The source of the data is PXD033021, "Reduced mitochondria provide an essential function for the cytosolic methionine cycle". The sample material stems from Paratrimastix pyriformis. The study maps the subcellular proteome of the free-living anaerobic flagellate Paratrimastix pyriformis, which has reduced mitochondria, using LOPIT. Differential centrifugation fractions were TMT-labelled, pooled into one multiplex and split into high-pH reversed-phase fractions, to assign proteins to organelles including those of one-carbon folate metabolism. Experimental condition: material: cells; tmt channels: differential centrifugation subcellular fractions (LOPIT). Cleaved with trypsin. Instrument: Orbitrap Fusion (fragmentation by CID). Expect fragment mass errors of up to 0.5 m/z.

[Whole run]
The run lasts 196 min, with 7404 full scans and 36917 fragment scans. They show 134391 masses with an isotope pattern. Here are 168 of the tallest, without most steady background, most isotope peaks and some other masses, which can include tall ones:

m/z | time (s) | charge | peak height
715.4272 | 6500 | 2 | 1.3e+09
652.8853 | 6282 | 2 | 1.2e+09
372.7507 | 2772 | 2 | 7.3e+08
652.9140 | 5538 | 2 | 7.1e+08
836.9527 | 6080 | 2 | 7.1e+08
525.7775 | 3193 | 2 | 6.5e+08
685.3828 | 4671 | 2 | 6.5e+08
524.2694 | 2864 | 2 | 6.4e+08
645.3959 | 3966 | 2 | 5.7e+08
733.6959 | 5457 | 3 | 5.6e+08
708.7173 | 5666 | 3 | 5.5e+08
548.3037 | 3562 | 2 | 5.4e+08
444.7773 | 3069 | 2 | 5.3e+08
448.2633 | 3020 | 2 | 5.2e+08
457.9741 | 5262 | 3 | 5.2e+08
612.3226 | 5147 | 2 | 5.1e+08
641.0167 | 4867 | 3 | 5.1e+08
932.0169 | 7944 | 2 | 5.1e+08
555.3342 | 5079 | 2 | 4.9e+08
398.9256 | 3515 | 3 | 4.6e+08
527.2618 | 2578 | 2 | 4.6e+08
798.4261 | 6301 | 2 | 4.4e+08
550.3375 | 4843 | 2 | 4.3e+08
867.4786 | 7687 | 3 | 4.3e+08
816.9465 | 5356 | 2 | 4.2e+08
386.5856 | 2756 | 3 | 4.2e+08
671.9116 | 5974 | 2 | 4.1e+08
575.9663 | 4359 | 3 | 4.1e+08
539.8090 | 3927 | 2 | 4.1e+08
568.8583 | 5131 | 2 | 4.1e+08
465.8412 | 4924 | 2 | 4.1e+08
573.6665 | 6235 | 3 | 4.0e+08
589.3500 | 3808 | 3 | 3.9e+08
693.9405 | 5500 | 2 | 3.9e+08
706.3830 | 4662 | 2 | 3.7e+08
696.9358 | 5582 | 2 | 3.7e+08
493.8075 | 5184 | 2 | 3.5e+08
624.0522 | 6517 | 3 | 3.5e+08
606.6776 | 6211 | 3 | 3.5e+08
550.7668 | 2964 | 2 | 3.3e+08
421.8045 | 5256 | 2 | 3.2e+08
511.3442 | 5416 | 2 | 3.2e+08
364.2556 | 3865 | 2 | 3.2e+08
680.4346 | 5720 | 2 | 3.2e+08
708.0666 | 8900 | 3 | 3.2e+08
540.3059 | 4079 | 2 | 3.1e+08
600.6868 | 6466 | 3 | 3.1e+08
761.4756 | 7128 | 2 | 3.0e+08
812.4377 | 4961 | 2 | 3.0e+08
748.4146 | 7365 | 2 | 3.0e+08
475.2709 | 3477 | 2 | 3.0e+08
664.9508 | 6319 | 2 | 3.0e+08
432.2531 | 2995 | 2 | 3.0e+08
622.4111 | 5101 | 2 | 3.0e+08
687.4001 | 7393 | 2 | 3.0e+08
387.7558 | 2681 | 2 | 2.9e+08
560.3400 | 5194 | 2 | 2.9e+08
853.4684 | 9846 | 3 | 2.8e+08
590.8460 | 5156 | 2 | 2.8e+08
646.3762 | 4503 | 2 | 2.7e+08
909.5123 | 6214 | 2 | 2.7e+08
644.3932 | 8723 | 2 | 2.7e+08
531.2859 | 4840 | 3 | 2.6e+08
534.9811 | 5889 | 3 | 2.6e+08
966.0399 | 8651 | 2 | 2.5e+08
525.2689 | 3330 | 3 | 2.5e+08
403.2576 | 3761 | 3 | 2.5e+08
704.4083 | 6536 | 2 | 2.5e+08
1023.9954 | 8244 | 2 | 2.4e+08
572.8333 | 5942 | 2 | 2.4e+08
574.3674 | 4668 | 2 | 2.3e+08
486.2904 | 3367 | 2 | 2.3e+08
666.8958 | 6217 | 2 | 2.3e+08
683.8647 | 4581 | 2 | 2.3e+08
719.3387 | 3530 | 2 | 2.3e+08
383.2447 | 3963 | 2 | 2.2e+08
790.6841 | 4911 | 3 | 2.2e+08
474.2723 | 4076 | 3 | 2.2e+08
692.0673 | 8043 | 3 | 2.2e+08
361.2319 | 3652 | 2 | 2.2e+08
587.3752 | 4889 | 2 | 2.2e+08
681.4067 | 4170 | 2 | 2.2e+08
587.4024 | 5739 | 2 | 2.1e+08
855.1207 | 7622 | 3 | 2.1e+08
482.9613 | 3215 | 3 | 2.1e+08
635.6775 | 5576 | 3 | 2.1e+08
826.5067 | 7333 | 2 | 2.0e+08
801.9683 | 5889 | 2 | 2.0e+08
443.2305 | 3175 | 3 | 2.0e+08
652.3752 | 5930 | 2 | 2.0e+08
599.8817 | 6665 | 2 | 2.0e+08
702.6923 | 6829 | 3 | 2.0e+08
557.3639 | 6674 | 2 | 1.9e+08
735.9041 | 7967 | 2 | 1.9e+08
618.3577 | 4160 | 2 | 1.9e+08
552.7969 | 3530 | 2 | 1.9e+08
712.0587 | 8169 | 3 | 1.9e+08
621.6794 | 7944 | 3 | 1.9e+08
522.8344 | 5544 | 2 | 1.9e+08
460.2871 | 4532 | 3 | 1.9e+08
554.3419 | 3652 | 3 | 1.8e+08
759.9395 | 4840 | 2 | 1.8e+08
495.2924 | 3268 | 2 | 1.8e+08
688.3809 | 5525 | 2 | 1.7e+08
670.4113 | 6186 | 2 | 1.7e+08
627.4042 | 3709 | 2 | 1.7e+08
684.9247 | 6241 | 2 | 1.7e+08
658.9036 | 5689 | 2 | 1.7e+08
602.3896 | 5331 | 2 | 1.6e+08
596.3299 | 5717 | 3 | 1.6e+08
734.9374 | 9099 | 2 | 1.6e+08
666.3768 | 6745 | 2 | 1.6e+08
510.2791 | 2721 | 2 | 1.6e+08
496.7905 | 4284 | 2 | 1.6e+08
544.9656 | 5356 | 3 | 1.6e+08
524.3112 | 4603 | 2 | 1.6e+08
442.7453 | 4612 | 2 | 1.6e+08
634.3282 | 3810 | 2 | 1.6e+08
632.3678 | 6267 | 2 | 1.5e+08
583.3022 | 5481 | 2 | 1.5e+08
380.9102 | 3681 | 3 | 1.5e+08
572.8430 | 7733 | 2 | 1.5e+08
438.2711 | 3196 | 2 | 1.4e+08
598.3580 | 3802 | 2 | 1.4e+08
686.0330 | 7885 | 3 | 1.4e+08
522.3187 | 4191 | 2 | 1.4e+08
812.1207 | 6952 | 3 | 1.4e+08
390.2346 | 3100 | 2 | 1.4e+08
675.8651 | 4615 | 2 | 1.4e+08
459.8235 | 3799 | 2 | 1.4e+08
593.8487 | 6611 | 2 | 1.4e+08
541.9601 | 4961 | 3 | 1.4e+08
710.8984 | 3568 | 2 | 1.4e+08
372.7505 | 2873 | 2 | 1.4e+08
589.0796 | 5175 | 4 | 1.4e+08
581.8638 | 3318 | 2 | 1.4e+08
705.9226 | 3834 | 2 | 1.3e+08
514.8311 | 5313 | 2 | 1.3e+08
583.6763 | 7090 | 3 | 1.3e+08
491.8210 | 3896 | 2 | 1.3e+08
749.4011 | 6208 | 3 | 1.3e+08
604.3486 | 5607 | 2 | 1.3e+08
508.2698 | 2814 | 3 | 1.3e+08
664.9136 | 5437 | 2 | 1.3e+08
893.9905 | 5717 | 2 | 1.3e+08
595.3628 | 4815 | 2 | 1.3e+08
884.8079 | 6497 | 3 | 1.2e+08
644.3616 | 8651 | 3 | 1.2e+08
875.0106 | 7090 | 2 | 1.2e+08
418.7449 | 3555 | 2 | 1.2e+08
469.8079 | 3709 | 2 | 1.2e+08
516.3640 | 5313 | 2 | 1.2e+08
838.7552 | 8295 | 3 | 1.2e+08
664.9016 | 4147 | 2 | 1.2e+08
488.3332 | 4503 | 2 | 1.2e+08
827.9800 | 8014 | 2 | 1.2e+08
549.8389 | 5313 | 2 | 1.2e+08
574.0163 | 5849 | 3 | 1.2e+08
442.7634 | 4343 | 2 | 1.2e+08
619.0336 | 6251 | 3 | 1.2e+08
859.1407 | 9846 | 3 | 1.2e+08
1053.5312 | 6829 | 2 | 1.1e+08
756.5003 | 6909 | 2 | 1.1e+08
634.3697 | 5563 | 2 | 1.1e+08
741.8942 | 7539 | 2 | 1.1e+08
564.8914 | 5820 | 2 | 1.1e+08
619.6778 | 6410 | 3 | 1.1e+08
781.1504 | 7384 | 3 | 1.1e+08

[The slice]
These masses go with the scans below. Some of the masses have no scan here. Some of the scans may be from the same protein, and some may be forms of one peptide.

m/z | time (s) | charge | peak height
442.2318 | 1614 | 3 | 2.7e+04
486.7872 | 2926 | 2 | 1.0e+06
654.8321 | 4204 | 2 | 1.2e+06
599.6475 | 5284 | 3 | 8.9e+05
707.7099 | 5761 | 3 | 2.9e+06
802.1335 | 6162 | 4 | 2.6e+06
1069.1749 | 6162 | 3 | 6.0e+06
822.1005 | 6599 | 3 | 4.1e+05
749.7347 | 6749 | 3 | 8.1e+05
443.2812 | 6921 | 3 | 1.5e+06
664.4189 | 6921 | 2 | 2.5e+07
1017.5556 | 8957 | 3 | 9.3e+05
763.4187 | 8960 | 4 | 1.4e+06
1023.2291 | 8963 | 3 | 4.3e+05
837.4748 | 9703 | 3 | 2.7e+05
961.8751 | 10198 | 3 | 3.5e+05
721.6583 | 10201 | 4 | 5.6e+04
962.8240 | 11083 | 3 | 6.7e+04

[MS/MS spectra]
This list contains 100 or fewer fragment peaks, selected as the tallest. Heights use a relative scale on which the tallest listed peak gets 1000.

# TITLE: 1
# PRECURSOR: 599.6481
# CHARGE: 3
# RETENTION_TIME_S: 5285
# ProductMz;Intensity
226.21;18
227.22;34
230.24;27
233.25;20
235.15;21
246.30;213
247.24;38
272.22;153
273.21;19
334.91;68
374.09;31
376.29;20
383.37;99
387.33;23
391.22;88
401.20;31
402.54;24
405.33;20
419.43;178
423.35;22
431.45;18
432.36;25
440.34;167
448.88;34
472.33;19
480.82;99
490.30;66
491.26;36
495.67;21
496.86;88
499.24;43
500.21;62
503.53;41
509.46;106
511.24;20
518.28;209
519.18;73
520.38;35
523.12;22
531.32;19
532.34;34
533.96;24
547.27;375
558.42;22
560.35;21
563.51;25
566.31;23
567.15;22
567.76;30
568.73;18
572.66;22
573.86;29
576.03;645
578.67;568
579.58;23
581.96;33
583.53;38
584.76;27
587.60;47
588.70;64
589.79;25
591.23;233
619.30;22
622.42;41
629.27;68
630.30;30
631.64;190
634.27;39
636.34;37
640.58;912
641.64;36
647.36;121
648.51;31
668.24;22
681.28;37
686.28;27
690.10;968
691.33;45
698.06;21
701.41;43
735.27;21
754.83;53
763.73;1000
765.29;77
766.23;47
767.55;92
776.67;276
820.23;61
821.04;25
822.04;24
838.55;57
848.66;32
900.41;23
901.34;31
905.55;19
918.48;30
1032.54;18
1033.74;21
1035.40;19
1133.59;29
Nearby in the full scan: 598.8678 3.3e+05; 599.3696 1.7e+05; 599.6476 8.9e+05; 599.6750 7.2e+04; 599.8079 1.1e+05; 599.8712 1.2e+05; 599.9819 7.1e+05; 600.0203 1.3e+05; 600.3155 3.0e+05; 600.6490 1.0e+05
ID: TGLFVEGTLNPHVADAR [confident, 99%]
Explained peaks:
246.30	y(2)
272.22	b(3)
383.37	y(7)^2+
391.22	a(4)
419.43	b(4)
432.36	y(4)
440.34	y(8)^2+
496.86	y(9)^2+
509.46	y(14)^3+
518.28	b(5)
519.18	b(5) isotope
547.27	y(10)^2+ or y(15)^3+
576.03	y(11)^2+
631.64	y(12)-H2O^2+
640.58	y(12)^2+
647.36	b(6)
648.51	b(6) isotope
668.24	y(6)
690.10	y(13)^2+
763.73	y(14)^2+
765.29	y(7)
766.23	y(7) isotope
767.55	b(15)-H2O^2+
776.67	b(15)^2+
918.48	b(9)
1032.54	b(10)

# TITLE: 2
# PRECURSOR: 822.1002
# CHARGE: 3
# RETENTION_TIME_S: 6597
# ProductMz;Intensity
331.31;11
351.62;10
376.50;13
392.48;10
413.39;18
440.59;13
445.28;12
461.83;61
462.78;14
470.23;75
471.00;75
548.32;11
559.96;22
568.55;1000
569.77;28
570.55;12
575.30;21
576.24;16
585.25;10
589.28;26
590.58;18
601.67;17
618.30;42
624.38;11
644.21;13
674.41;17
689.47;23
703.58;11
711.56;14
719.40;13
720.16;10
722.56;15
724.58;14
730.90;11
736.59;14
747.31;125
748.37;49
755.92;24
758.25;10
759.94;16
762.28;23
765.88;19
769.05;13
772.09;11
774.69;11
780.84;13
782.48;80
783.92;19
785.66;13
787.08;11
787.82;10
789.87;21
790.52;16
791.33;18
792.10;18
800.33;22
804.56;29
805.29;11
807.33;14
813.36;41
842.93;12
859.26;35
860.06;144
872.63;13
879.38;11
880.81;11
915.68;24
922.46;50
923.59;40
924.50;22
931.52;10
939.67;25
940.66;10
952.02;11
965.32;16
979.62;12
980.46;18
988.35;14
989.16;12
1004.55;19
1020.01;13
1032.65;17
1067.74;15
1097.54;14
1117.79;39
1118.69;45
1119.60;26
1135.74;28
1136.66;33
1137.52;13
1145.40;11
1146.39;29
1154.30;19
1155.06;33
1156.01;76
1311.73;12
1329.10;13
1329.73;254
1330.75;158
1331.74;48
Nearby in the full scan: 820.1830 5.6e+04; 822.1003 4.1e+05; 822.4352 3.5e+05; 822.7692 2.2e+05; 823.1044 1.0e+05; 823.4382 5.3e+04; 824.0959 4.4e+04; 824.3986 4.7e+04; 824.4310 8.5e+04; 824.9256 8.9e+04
ID: [TMT6plex]-TASEEPC[Carbamidomethyl]LPDPVPPRPLFGR [confident, 98%]
Explained peaks:
568.55	y(10)^2+
589.28	y(5)
618.30	b(4)
747.31	b(5)
748.37	b(5) isotope
939.67	y(8)
940.66	y(8) isotope
1118.69	y(10)-NH3
1119.60	y(10)-NH3 isotope
1135.74	y(10)
1136.66	b(19)-H2O^2+
1329.73	b(10)
1330.75	b(10) isotope

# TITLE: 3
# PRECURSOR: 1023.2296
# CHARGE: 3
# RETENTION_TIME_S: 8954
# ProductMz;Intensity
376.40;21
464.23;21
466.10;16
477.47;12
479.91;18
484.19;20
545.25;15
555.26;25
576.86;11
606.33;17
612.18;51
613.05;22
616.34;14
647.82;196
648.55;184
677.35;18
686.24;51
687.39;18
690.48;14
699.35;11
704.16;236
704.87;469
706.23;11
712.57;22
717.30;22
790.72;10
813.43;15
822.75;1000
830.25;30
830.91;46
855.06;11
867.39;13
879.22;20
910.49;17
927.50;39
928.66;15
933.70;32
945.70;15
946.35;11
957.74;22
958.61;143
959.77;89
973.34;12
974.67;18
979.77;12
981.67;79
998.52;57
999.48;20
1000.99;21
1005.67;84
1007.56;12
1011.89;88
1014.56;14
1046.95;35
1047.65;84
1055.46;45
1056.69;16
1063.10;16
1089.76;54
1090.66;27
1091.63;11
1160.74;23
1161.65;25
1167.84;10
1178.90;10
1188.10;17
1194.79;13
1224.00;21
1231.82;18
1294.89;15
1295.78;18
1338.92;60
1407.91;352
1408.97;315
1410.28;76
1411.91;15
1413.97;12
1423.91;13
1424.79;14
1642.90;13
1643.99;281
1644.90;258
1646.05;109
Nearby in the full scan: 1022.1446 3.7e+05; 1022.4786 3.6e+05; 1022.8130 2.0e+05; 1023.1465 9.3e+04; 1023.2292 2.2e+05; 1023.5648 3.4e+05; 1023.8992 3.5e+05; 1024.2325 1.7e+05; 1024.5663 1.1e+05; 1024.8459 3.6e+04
ID: [TMT6plex]-SPAMTPIAGPAAIPPM[Oxidation]SAAMPALAETK[TMT6plex] picked at isotope +1 [probable, 85%]
Explained peaks:
376.40	y(1)
647.82	b(12)^2+
704.87	b(13)^2+
717.30	b(5)
830.91	y(14)^2+
927.50	b(7)
928.66	b(7) isotope
958.61	y(7)
959.77	y(7) isotope
998.52	b(8)
999.48	b(8) isotope
1055.46	b(9)
1089.76	y(8)
1090.66	y(8) isotope
1160.74	y(9)
1407.91	b(13)
1408.97	b(13) isotope

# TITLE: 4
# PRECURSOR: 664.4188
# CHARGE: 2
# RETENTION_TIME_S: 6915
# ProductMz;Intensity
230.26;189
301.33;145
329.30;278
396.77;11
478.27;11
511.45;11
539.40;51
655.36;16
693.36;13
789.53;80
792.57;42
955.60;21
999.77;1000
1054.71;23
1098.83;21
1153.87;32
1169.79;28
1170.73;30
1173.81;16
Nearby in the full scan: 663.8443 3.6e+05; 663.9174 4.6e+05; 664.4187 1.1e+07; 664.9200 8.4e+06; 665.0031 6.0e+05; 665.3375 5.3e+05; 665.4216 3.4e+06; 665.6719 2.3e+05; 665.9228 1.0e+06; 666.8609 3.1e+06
ID: [TMT6plex]-VPLPGVYVVR [confident, 99%]
Explained peaks:
301.33	a(1)
329.30	b(1)
511.45	a(3)
539.40	b(3)
789.53	y(7)
792.57	b(6)
955.60	b(7)
999.77	y(9)
1054.71	b(8)
1153.87	b(9)

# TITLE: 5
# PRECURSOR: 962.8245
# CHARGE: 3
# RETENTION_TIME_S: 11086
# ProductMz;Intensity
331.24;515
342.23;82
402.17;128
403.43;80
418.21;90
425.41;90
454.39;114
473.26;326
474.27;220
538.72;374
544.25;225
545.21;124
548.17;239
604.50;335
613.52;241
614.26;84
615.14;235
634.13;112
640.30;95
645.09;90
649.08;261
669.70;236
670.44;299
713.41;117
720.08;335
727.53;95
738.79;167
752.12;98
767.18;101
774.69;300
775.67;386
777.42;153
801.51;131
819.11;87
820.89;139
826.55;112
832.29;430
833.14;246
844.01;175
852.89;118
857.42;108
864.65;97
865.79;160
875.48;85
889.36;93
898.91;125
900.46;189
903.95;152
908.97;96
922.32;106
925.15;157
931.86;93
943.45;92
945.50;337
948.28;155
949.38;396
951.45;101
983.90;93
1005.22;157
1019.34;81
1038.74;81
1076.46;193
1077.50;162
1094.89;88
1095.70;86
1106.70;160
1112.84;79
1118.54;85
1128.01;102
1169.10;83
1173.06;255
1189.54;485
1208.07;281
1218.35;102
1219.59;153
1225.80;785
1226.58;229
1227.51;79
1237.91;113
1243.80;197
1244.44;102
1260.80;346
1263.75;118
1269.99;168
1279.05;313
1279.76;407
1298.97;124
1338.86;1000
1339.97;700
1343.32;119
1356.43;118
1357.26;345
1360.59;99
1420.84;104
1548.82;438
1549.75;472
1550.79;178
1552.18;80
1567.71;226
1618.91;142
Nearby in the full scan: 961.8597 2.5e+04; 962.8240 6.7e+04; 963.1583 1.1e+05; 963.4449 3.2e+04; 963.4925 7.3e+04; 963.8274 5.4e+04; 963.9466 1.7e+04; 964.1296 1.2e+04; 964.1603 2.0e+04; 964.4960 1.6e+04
ID: [TMT6plex]-FDFLTATSLLPDTEMSSWAAAAGVR [confident, 99%]
Explained peaks:
331.24	y(3)
473.26	y(5)
767.18	b(12)-H2O^2+
774.69	y(15)^2+
801.51	y(8)
826.55	b(13)^2+
931.86	y(18)^2+
1106.70	y(11)
1112.84	b(8)
1225.80	b(9)
1279.05	b(22)^2+
1338.86	b(10)
1339.97	b(10) isotope
1548.82	y(15)
1549.75	y(15) isotope

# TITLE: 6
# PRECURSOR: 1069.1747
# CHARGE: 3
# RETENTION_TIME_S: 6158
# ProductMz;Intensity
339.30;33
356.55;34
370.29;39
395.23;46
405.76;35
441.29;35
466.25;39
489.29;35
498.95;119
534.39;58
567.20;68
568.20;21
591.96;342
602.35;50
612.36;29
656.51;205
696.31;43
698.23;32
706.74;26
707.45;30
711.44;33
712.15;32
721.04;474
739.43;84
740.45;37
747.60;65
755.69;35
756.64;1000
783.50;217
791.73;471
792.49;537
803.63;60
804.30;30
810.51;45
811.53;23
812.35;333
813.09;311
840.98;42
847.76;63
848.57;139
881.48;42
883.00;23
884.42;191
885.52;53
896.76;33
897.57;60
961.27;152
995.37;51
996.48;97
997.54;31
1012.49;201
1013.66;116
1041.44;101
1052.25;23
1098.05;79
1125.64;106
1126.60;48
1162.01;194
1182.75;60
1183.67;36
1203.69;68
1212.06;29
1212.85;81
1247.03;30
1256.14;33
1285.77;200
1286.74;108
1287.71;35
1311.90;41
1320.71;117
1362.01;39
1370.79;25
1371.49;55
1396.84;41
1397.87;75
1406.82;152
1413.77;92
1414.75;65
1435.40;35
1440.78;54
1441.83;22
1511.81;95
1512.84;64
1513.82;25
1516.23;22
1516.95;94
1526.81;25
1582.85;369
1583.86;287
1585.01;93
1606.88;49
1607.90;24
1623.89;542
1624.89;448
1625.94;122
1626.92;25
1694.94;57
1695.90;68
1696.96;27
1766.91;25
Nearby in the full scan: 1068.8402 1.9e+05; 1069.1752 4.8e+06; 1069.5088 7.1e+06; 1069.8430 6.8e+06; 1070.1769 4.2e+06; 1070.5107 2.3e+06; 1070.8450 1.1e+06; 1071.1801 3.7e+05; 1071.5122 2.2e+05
ID: [TMT6plex]-VC[Carbamidomethyl]LHAADADEEAAPLQC[Carbamidomethyl]IQTSETAGYR [confident, 99%]
Explained peaks:
395.23	y(3)
466.25	y(4)
489.29	b(2)
498.95	b(7)^2+
591.96	b(9)^2+
602.35	b(3)
656.51	b(10)^2+
696.31	y(6)
721.04	b(11)^2+
739.43	b(4)
740.45	b(4) isotope
756.64	b(12)^2+
783.50	y(7)
791.73	b(13)^2+
810.51	b(5)
811.53	b(5) isotope
812.35	y(14)^2+
881.48	b(6)
884.42	y(8)
885.52	y(8) isotope
961.27	b(16)^2+
996.48	b(7)
997.54	b(7) isotope
1012.49	y(9)
1013.66	y(9) isotope
1041.44	b(17)^2+
1125.64	y(10)
1126.60	y(10) isotope
1162.01	b(19)^2+
1182.75	b(9)
1183.67	b(9) isotope
1285.77	y(11)
1286.74	y(11) isotope
1370.79	b(23)^2+
1413.77	y(12)
1414.75	y(12) isotope
1440.78	b(11)
1441.83	b(11) isotope
1511.81	b(12)
1512.84	b(12) isotope
1526.81	y(13)
1582.85	b(13)
1583.86	b(13) isotope
1623.89	y(14)
1624.89	y(14) isotope
1694.94	y(15)
1695.90	y(15) isotope

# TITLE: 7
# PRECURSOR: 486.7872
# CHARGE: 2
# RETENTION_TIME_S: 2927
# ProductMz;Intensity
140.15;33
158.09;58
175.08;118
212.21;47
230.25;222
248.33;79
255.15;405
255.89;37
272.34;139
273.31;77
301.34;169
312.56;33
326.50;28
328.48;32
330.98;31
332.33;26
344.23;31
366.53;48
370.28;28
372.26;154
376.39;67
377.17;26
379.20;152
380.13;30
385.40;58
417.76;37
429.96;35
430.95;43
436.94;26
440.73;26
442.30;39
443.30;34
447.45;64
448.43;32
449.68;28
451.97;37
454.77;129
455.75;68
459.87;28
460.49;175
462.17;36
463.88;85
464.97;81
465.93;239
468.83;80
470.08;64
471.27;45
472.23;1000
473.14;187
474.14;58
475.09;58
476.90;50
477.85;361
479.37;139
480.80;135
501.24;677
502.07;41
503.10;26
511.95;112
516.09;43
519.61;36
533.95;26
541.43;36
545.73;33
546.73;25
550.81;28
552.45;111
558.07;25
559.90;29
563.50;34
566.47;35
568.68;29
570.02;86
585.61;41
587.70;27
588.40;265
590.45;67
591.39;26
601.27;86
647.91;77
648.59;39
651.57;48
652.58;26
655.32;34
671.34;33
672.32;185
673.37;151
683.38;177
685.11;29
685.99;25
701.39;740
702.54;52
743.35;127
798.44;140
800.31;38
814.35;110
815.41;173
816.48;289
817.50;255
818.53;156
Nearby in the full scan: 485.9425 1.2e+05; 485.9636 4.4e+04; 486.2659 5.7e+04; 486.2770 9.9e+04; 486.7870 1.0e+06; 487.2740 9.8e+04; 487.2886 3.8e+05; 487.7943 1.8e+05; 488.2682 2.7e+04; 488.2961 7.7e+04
ID: [TMT6plex]-AAESLPR [confident, 99%]
Explained peaks:
158.09	y(1)-NH3
175.08	y(1)
255.15	y(2)-NH3
301.34	b(1) or y(5)^2+
344.23	a(2)
372.26	b(2)
472.23	y(4)
473.14	y(4) isotope
477.85	precursor-H2O^2+
501.24	b(3)
502.07	b(3) isotope
588.40	b(4)
601.27	y(5)
655.32	y(6)-NH3
672.32	y(6)
683.38	b(5)-H2O
701.39	b(5)
702.54	b(5) isotope
798.44	b(6)

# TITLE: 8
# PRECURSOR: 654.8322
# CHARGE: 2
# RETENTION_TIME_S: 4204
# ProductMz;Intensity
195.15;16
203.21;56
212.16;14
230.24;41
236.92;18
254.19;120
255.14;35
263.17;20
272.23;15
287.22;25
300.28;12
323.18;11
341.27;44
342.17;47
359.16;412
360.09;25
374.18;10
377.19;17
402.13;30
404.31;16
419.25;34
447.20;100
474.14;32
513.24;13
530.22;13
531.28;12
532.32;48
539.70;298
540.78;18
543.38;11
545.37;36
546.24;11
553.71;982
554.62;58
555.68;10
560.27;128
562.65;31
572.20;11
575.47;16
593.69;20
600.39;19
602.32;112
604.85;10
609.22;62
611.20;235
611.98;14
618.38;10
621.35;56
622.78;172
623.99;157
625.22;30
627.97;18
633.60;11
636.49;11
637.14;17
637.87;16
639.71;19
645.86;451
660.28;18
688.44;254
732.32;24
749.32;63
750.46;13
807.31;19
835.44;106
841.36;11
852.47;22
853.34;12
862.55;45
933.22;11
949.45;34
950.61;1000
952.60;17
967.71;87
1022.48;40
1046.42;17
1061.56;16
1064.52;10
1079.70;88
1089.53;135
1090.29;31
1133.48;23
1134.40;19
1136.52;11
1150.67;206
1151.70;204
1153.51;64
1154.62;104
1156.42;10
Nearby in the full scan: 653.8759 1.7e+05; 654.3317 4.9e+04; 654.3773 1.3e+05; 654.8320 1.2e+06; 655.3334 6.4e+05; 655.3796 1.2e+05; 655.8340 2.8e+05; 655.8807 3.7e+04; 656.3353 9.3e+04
ID: [TMT6plex]-GC[Carbamidomethyl]IQFDRPS [confident, 99%]
Explained peaks:
203.21	y(2)
287.22	b(1)
341.27	y(3)-H2O
342.17	y(3)-NH3
359.16	y(3)
360.09	y(3) isotope
419.25	a(2)
447.20	b(2)
474.14	y(4)
532.32	a(3)
553.71	b(7)^2+
560.27	b(3)
602.32	b(8)^2+
621.35	y(5)
645.86	precursor-H2O^2+
688.44	b(4)
732.32	y(6)-NH3
749.32	y(6)
750.46	y(6) isotope
835.44	b(5)
862.55	y(7)
950.61	b(6)
1022.48	y(8)
1089.53	b(7)-NH3

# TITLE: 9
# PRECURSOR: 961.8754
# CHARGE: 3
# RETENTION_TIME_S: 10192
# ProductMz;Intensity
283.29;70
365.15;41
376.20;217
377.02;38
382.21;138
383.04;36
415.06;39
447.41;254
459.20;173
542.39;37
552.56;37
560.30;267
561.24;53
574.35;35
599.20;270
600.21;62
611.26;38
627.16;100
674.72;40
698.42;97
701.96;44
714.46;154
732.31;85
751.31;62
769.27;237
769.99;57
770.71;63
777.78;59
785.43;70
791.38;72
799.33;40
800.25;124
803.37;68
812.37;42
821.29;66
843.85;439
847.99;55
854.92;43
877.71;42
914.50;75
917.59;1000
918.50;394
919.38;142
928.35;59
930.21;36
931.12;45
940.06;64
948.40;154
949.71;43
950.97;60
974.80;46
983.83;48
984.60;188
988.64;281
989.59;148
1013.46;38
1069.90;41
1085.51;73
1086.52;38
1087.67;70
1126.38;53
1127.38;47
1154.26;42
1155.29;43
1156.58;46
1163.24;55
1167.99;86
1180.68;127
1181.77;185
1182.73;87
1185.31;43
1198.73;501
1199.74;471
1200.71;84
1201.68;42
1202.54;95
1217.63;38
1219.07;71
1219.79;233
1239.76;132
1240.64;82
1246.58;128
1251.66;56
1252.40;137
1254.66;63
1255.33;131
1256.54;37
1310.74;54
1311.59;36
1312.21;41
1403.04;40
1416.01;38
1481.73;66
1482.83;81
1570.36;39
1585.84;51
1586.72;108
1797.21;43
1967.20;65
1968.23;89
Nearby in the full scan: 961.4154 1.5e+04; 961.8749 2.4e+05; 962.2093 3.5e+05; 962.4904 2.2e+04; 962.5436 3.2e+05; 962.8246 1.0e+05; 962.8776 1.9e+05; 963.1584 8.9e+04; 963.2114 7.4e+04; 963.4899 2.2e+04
ID: NPAVPLQTYTIPSVAEDVAPFLIAK[TMT6plex] [confident, 99%]
Explained peaks:
283.29	b(3)
365.15	b(4)-NH3
376.20	y(1)
377.02	y(1) isotope
382.21	b(4)
383.04	b(4) isotope
447.41	y(2)
459.20	y(6)^2+
542.39	y(3)-H2O
560.30	y(3)
561.24	y(3) isotope
574.35	b(6)-H2O
701.96	y(11)^2+
732.31	b(14)-H2O^2+
821.29	b(8)
843.85	y(14)^2+
917.59	y(6)
918.50	y(6) isotope
948.40	b(18)^2+
984.60	b(9)
988.64	y(7)
989.59	y(7) isotope
1085.51	b(10)
1086.52	b(10) isotope
1087.67	y(8)
1180.68	b(11)-H2O
1198.73	b(11)
1199.74	b(11) isotope
1202.54	y(9)
1251.66	y(21)^2+
1254.66	b(24)^2+
1481.73	b(14)
1967.20	b(19)
1968.23	b(19) isotope

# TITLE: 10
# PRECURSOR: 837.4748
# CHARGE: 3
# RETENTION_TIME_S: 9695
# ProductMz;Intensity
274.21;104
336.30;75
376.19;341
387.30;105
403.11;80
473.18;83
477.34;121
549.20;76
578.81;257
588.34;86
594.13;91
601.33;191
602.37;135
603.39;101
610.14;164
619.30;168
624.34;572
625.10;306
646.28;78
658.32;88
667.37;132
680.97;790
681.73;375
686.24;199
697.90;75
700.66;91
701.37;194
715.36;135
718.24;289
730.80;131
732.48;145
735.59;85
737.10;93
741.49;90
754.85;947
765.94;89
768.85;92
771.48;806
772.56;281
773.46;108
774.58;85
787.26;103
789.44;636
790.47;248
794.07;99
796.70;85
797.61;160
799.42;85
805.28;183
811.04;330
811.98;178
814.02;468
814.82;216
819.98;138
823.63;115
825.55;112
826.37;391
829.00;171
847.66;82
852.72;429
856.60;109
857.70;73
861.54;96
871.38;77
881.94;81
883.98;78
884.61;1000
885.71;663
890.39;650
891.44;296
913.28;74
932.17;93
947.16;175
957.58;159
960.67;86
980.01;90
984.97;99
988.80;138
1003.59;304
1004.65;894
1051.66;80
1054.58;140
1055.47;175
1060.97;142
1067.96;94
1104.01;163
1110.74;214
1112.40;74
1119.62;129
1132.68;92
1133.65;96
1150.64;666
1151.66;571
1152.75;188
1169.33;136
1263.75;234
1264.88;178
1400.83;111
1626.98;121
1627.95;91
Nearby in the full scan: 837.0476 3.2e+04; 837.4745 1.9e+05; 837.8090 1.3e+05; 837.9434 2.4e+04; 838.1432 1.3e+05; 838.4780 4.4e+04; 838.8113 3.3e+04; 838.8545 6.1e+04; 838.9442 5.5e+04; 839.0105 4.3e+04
ID: [TMT6plex]-SEVLLIPEHLFLTGLTDEVR [confident, 99%]
Explained peaks:
274.21	y(2)
403.11	y(3)
601.33	y(5)-H2O
619.30	y(5)
624.34	b(9)^2+
680.97	b(10)^2+
701.37	y(12)^2+
715.36	y(6)-NH3
732.48	y(6)
754.85	b(11)^2+
771.48	b(5)
772.56	b(5) isotope
789.44	y(7)
790.47	y(7) isotope
811.04	b(12)^2+
814.02	y(14)^2+
852.72	b(13)-H2O^2+
856.60	a(6)
861.54	b(13)^2+ or y(15)-H2O^2+
884.61	b(6)
885.71	b(6) isotope
890.39	y(8)
891.44	y(8) isotope
1003.59	y(9)
1054.58	b(17)^2+
1110.74	b(8)
1133.65	y(10)-NH3
1150.64	y(10)
1151.66	y(10) isotope
1263.75	y(11)
1264.88	y(11) isotope
1400.83	y(12)
1626.98	y(14)
1627.95	y(14) isotope

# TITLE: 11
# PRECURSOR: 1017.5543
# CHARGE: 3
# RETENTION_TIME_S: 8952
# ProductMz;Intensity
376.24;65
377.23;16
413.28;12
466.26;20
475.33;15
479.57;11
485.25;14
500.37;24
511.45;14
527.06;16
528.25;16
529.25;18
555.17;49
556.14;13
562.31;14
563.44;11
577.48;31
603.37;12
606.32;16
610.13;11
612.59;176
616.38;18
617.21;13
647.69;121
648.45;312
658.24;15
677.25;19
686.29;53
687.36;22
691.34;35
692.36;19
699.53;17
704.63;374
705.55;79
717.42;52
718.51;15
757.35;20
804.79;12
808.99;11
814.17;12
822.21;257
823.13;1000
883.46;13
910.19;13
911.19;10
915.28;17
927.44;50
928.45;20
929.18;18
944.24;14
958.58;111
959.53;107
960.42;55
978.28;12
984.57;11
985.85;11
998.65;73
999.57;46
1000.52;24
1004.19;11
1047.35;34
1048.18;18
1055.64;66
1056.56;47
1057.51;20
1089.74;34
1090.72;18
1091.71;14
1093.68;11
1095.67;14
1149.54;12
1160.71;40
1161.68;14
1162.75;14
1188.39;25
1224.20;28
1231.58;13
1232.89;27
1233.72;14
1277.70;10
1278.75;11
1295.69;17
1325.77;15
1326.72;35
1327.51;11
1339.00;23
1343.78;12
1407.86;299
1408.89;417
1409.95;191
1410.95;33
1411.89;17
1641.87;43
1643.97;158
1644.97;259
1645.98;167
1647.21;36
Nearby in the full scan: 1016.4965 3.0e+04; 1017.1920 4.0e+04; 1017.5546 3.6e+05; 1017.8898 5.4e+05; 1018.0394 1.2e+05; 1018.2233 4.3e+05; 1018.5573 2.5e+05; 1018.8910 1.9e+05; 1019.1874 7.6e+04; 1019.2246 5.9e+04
ID: [TMT6plex]-SPAMTPIAGPAAIPPMSAAMPALAETK[TMT6plex] [confident, 99%]
Explained peaks:
376.24	y(1)
377.23	y(1) isotope
612.59	b(11)^2+
704.63	b(13)^2+
717.42	b(5)
718.51	b(5) isotope
822.21	y(14)^2+
927.44	b(7)
928.45	b(7) isotope
958.58	y(7)
998.65	b(8)
999.57	b(8) isotope
1047.35	b(20)^2+
1055.64	b(9)
1056.56	b(9) isotope
1089.74	y(8)
1090.72	y(8) isotope
1160.71	y(9)
1161.68	y(9) isotope
1407.86	b(13)
1643.97	y(14)

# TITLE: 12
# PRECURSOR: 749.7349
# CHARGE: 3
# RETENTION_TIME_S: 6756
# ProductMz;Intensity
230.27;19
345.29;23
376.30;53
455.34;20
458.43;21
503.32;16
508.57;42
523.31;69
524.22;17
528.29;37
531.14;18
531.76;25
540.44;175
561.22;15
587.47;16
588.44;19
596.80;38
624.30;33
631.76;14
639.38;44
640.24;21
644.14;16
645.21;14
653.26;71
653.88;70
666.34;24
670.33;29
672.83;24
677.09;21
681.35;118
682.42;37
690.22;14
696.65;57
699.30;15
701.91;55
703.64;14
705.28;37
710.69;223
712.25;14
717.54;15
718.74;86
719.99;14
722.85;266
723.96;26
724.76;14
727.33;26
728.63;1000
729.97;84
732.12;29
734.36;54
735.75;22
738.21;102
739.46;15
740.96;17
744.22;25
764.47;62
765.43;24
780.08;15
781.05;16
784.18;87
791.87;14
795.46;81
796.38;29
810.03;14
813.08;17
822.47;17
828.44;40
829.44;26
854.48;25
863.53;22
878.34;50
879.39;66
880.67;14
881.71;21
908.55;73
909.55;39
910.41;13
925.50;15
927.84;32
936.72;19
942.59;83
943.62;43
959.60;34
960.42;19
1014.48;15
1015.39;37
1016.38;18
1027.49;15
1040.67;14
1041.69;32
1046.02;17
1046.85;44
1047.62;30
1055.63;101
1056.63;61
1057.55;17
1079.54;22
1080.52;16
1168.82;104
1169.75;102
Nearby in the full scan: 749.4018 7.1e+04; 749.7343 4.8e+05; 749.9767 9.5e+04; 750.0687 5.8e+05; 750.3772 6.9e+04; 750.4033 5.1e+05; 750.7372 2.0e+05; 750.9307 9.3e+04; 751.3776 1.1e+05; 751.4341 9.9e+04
ID: [TMT6plex]-TTAYELFLHNM[Oxidation]GTFK[TMT6plex] [confident, 99%]
Explained peaks:
376.30	y(1)
523.31	y(2)
524.22	y(2) isotope
540.44	y(7)^2+
596.80	y(8)^2+
666.34	b(4)
670.33	y(9)^2+
681.35	y(4)
682.42	y(4) isotope
710.69	b(10)^2+
784.18	b(11)^2+
795.46	b(5)
796.38	b(5) isotope
828.44	y(5)
829.44	y(5) isotope
942.59	y(6)
943.62	y(6) isotope
1055.63	b(7)
1056.63	b(7) isotope
1079.54	y(7)
1080.52	y(7) isotope
1168.82	b(8)

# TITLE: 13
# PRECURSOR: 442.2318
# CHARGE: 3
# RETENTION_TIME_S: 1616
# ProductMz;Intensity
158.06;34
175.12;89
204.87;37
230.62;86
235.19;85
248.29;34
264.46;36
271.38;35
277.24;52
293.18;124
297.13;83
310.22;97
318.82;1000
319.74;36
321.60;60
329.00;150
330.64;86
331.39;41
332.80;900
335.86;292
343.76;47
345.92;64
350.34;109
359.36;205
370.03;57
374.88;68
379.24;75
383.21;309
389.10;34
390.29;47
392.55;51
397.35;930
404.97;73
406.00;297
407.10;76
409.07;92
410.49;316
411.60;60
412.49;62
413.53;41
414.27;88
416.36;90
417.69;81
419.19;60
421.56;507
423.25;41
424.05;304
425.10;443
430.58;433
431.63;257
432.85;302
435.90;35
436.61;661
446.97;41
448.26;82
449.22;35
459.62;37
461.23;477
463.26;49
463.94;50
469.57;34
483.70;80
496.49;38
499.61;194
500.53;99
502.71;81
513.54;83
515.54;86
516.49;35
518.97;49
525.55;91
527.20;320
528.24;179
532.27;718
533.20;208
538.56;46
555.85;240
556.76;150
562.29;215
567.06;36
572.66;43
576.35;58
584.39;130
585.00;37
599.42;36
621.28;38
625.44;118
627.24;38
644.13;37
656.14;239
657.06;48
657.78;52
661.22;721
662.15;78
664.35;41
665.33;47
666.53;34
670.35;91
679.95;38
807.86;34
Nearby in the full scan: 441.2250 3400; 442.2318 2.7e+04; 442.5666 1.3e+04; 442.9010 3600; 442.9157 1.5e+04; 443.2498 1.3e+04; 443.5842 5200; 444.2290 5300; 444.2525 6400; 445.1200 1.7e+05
ID: [TMT6plex]-EAPHEAANTR [confident, 99%]
Explained peaks:
175.12	y(1)
332.80	b(4)^2+
359.36	b(1)
390.29	y(3)
397.35	b(5)^2+
432.85	b(6)^2+
436.61	precursor-H2O^3+
448.26	y(8)^2+
461.23	y(4)
525.55	b(8)^2+
527.20	b(3)
532.27	y(5)
533.20	y(5) isotope
661.22	y(6)
662.15	y(6) isotope
664.35	b(4)

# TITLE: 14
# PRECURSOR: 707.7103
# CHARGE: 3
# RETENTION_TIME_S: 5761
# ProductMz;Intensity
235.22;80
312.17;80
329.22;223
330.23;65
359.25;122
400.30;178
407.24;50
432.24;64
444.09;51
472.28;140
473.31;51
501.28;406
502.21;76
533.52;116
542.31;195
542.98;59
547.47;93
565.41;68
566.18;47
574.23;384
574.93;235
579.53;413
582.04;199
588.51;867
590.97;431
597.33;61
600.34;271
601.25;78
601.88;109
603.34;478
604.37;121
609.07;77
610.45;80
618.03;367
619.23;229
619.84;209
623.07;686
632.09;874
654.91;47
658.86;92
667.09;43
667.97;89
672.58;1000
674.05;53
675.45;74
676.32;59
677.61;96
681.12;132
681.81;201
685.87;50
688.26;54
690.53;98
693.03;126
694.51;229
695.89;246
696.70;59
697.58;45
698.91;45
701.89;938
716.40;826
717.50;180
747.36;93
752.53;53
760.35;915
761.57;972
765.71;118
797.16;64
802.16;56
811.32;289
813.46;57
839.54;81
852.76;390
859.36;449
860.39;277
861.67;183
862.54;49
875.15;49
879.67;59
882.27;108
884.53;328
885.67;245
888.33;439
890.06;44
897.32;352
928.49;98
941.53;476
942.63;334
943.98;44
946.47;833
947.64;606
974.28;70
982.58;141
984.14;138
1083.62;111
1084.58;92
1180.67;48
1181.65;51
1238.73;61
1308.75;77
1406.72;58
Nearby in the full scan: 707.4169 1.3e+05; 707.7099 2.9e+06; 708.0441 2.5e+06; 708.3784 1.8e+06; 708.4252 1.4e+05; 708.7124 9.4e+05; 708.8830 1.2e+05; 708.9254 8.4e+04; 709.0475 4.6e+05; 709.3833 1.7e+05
ID: [TMT6plex]-EIMLPAGPHSVC[Carbamidomethyl]VTAPGR [confident, 99%]
Explained peaks:
312.17	y(3)-NH3
329.22	y(3)
359.25	b(1)
400.30	y(4)
472.28	b(2)
473.31	b(2) isotope
501.28	y(5)
502.21	y(5) isotope
542.31	y(10)^2+
579.53	b(9)-H2O^2+
588.51	b(9)^2+
590.97	y(11)^2+
600.34	y(6)
601.25	y(6) isotope
603.34	b(3)
604.37	b(3) isotope
623.07	b(10)-H2O^2+
632.09	b(10)^2+
654.91	y(13)^2+
672.58	b(11)-H2O^2+
681.81	b(11)^2+
694.51	y(14)-H2O^2+
701.89	precursor-H2O^3+
716.40	b(4)
717.50	b(4) isotope
752.53	b(12)-H2O^2+
760.35	y(7)
761.57	b(12)^2+
811.32	b(13)^2+
813.46	b(5)
859.36	y(8)
860.39	y(8) isotope
861.67	b(14)^2+
882.27	y(17)^2+
884.53	b(6)
897.32	b(15)^2+
928.49	y(9)-H2O
941.53	b(7)
942.63	b(7) isotope
946.47	y(9)
947.64	y(9) isotope
1083.62	y(10)
1084.58	y(10) isotope
1180.67	y(11)
1308.75	y(13)

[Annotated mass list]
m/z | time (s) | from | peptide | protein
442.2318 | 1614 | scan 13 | [TMT6plex]-EAPHEAANTR | Nodal modulator 3 (A0ABQ8UQM5)
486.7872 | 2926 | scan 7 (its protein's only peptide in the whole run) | [TMT6plex]-AAESLPR | Geranylgeranyl transferase type-1 subunit beta (A0ABQ8ULS1) (rests on one peptide)
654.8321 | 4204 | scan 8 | [TMT6plex]-GC[Carbamidomethyl]IQFDRPS | Nodal modulator 3 (A0ABQ8UQM5)
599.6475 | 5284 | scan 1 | TGLFVEGTLNPHVADAR | Nodal modulator 3 (A0ABQ8UQM5)
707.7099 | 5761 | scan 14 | [TMT6plex]-EIMLPAGPHSVC[Carbamidomethyl]VTAPGR | Nodal modulator 3 (A0ABQ8UQM5)
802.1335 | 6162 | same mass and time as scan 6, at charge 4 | [TMT6plex]-VC[Carbamidomethyl]LHAADADEEAAPLQC[Carbamidomethyl]IQTSETAGYR | Nodal modulator 3 (A0ABQ8UQM5)
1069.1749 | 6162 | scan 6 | [TMT6plex]-VC[Carbamidomethyl]LHAADADEEAAPLQC[Carbamidomethyl]IQTSETAGYR | Nodal modulator 3 (A0ABQ8UQM5)
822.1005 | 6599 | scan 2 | [TMT6plex]-TASEEPC[Carbamidomethyl]LPDPVPPRPLFGR | Uncharacterized protein (A0ABQ8ULU6)
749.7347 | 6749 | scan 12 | [TMT6plex]-TTAYELFLHNM[Oxidation]GTFK[TMT6plex] | Eukaryotic translation initiation factor 4E type (A0ABQ8U1T4)
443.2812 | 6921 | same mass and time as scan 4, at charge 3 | [TMT6plex]-VPLPGVYVVR | Nodal modulator 3 (A0ABQ8UQM5)
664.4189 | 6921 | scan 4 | [TMT6plex]-VPLPGVYVVR | Nodal modulator 3 (A0ABQ8UQM5)
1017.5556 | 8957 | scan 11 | [TMT6plex]-SPAMTPIAGPAAIPPMSAAMPALAETK[TMT6plex] | Eukaryotic translation initiation factor 4E type (A0ABQ8U1T4)
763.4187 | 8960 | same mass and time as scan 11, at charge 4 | [TMT6plex]-SPAMTPIAGPAAIPPMSAAMPALAETK[TMT6plex] | Eukaryotic translation initiation factor 4E type (A0ABQ8U1T4)
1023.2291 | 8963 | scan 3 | [TMT6plex]-SPAMTPIAGPAAIPPM[Oxidation]SAAMPALAETK[TMT6plex] picked at isotope +1 | Eukaryotic translation initiation factor 4E type (A0ABQ8U1T4)
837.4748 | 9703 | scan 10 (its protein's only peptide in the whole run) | [TMT6plex]-SEVLLIPEHLFLTGLTDEVR | Piwi-like protein (A0ABQ8UHL6) (rests on one peptide)
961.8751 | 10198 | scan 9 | NPAVPLQTYTIPSVAEDVAPFLIAK[TMT6plex] | Nodal modulator 3 (A0ABQ8UQM5)
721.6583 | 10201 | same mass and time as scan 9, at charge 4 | NPAVPLQTYTIPSVAEDVAPFLIAK[TMT6plex] | Nodal modulator 3 (A0ABQ8UQM5)
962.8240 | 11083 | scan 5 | [TMT6plex]-FDFLTATSLLPDTEMSSWAAAAGVR | Uncharacterized protein (A0ABQ8ULU6)

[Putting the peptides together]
- Scans 1, 4, 6, 8, 9, 13 and 14: 7 peptides of Nodal modulator 3 (PAPYR_3891, A0ABQ8UQM5). These scans cover residues 588-605, 612-620, 752-795, 1040-1074 and 1113-1122 of its 1213 residues.
- Scans 2 and 5: 2 peptides of Uncharacterized protein (PAPYR_3539, A0ABQ8ULU6). These scans cover residues 186-205 and 362-386 of its 1072 residues.
- Scans 3, 11 and 12: 2 peptides of Eukaryotic translation initiation factor 4E type (PAPYR_12485, A0ABQ8U1T4). These scans cover residues 26-40 and 175-201 of its 245 residues.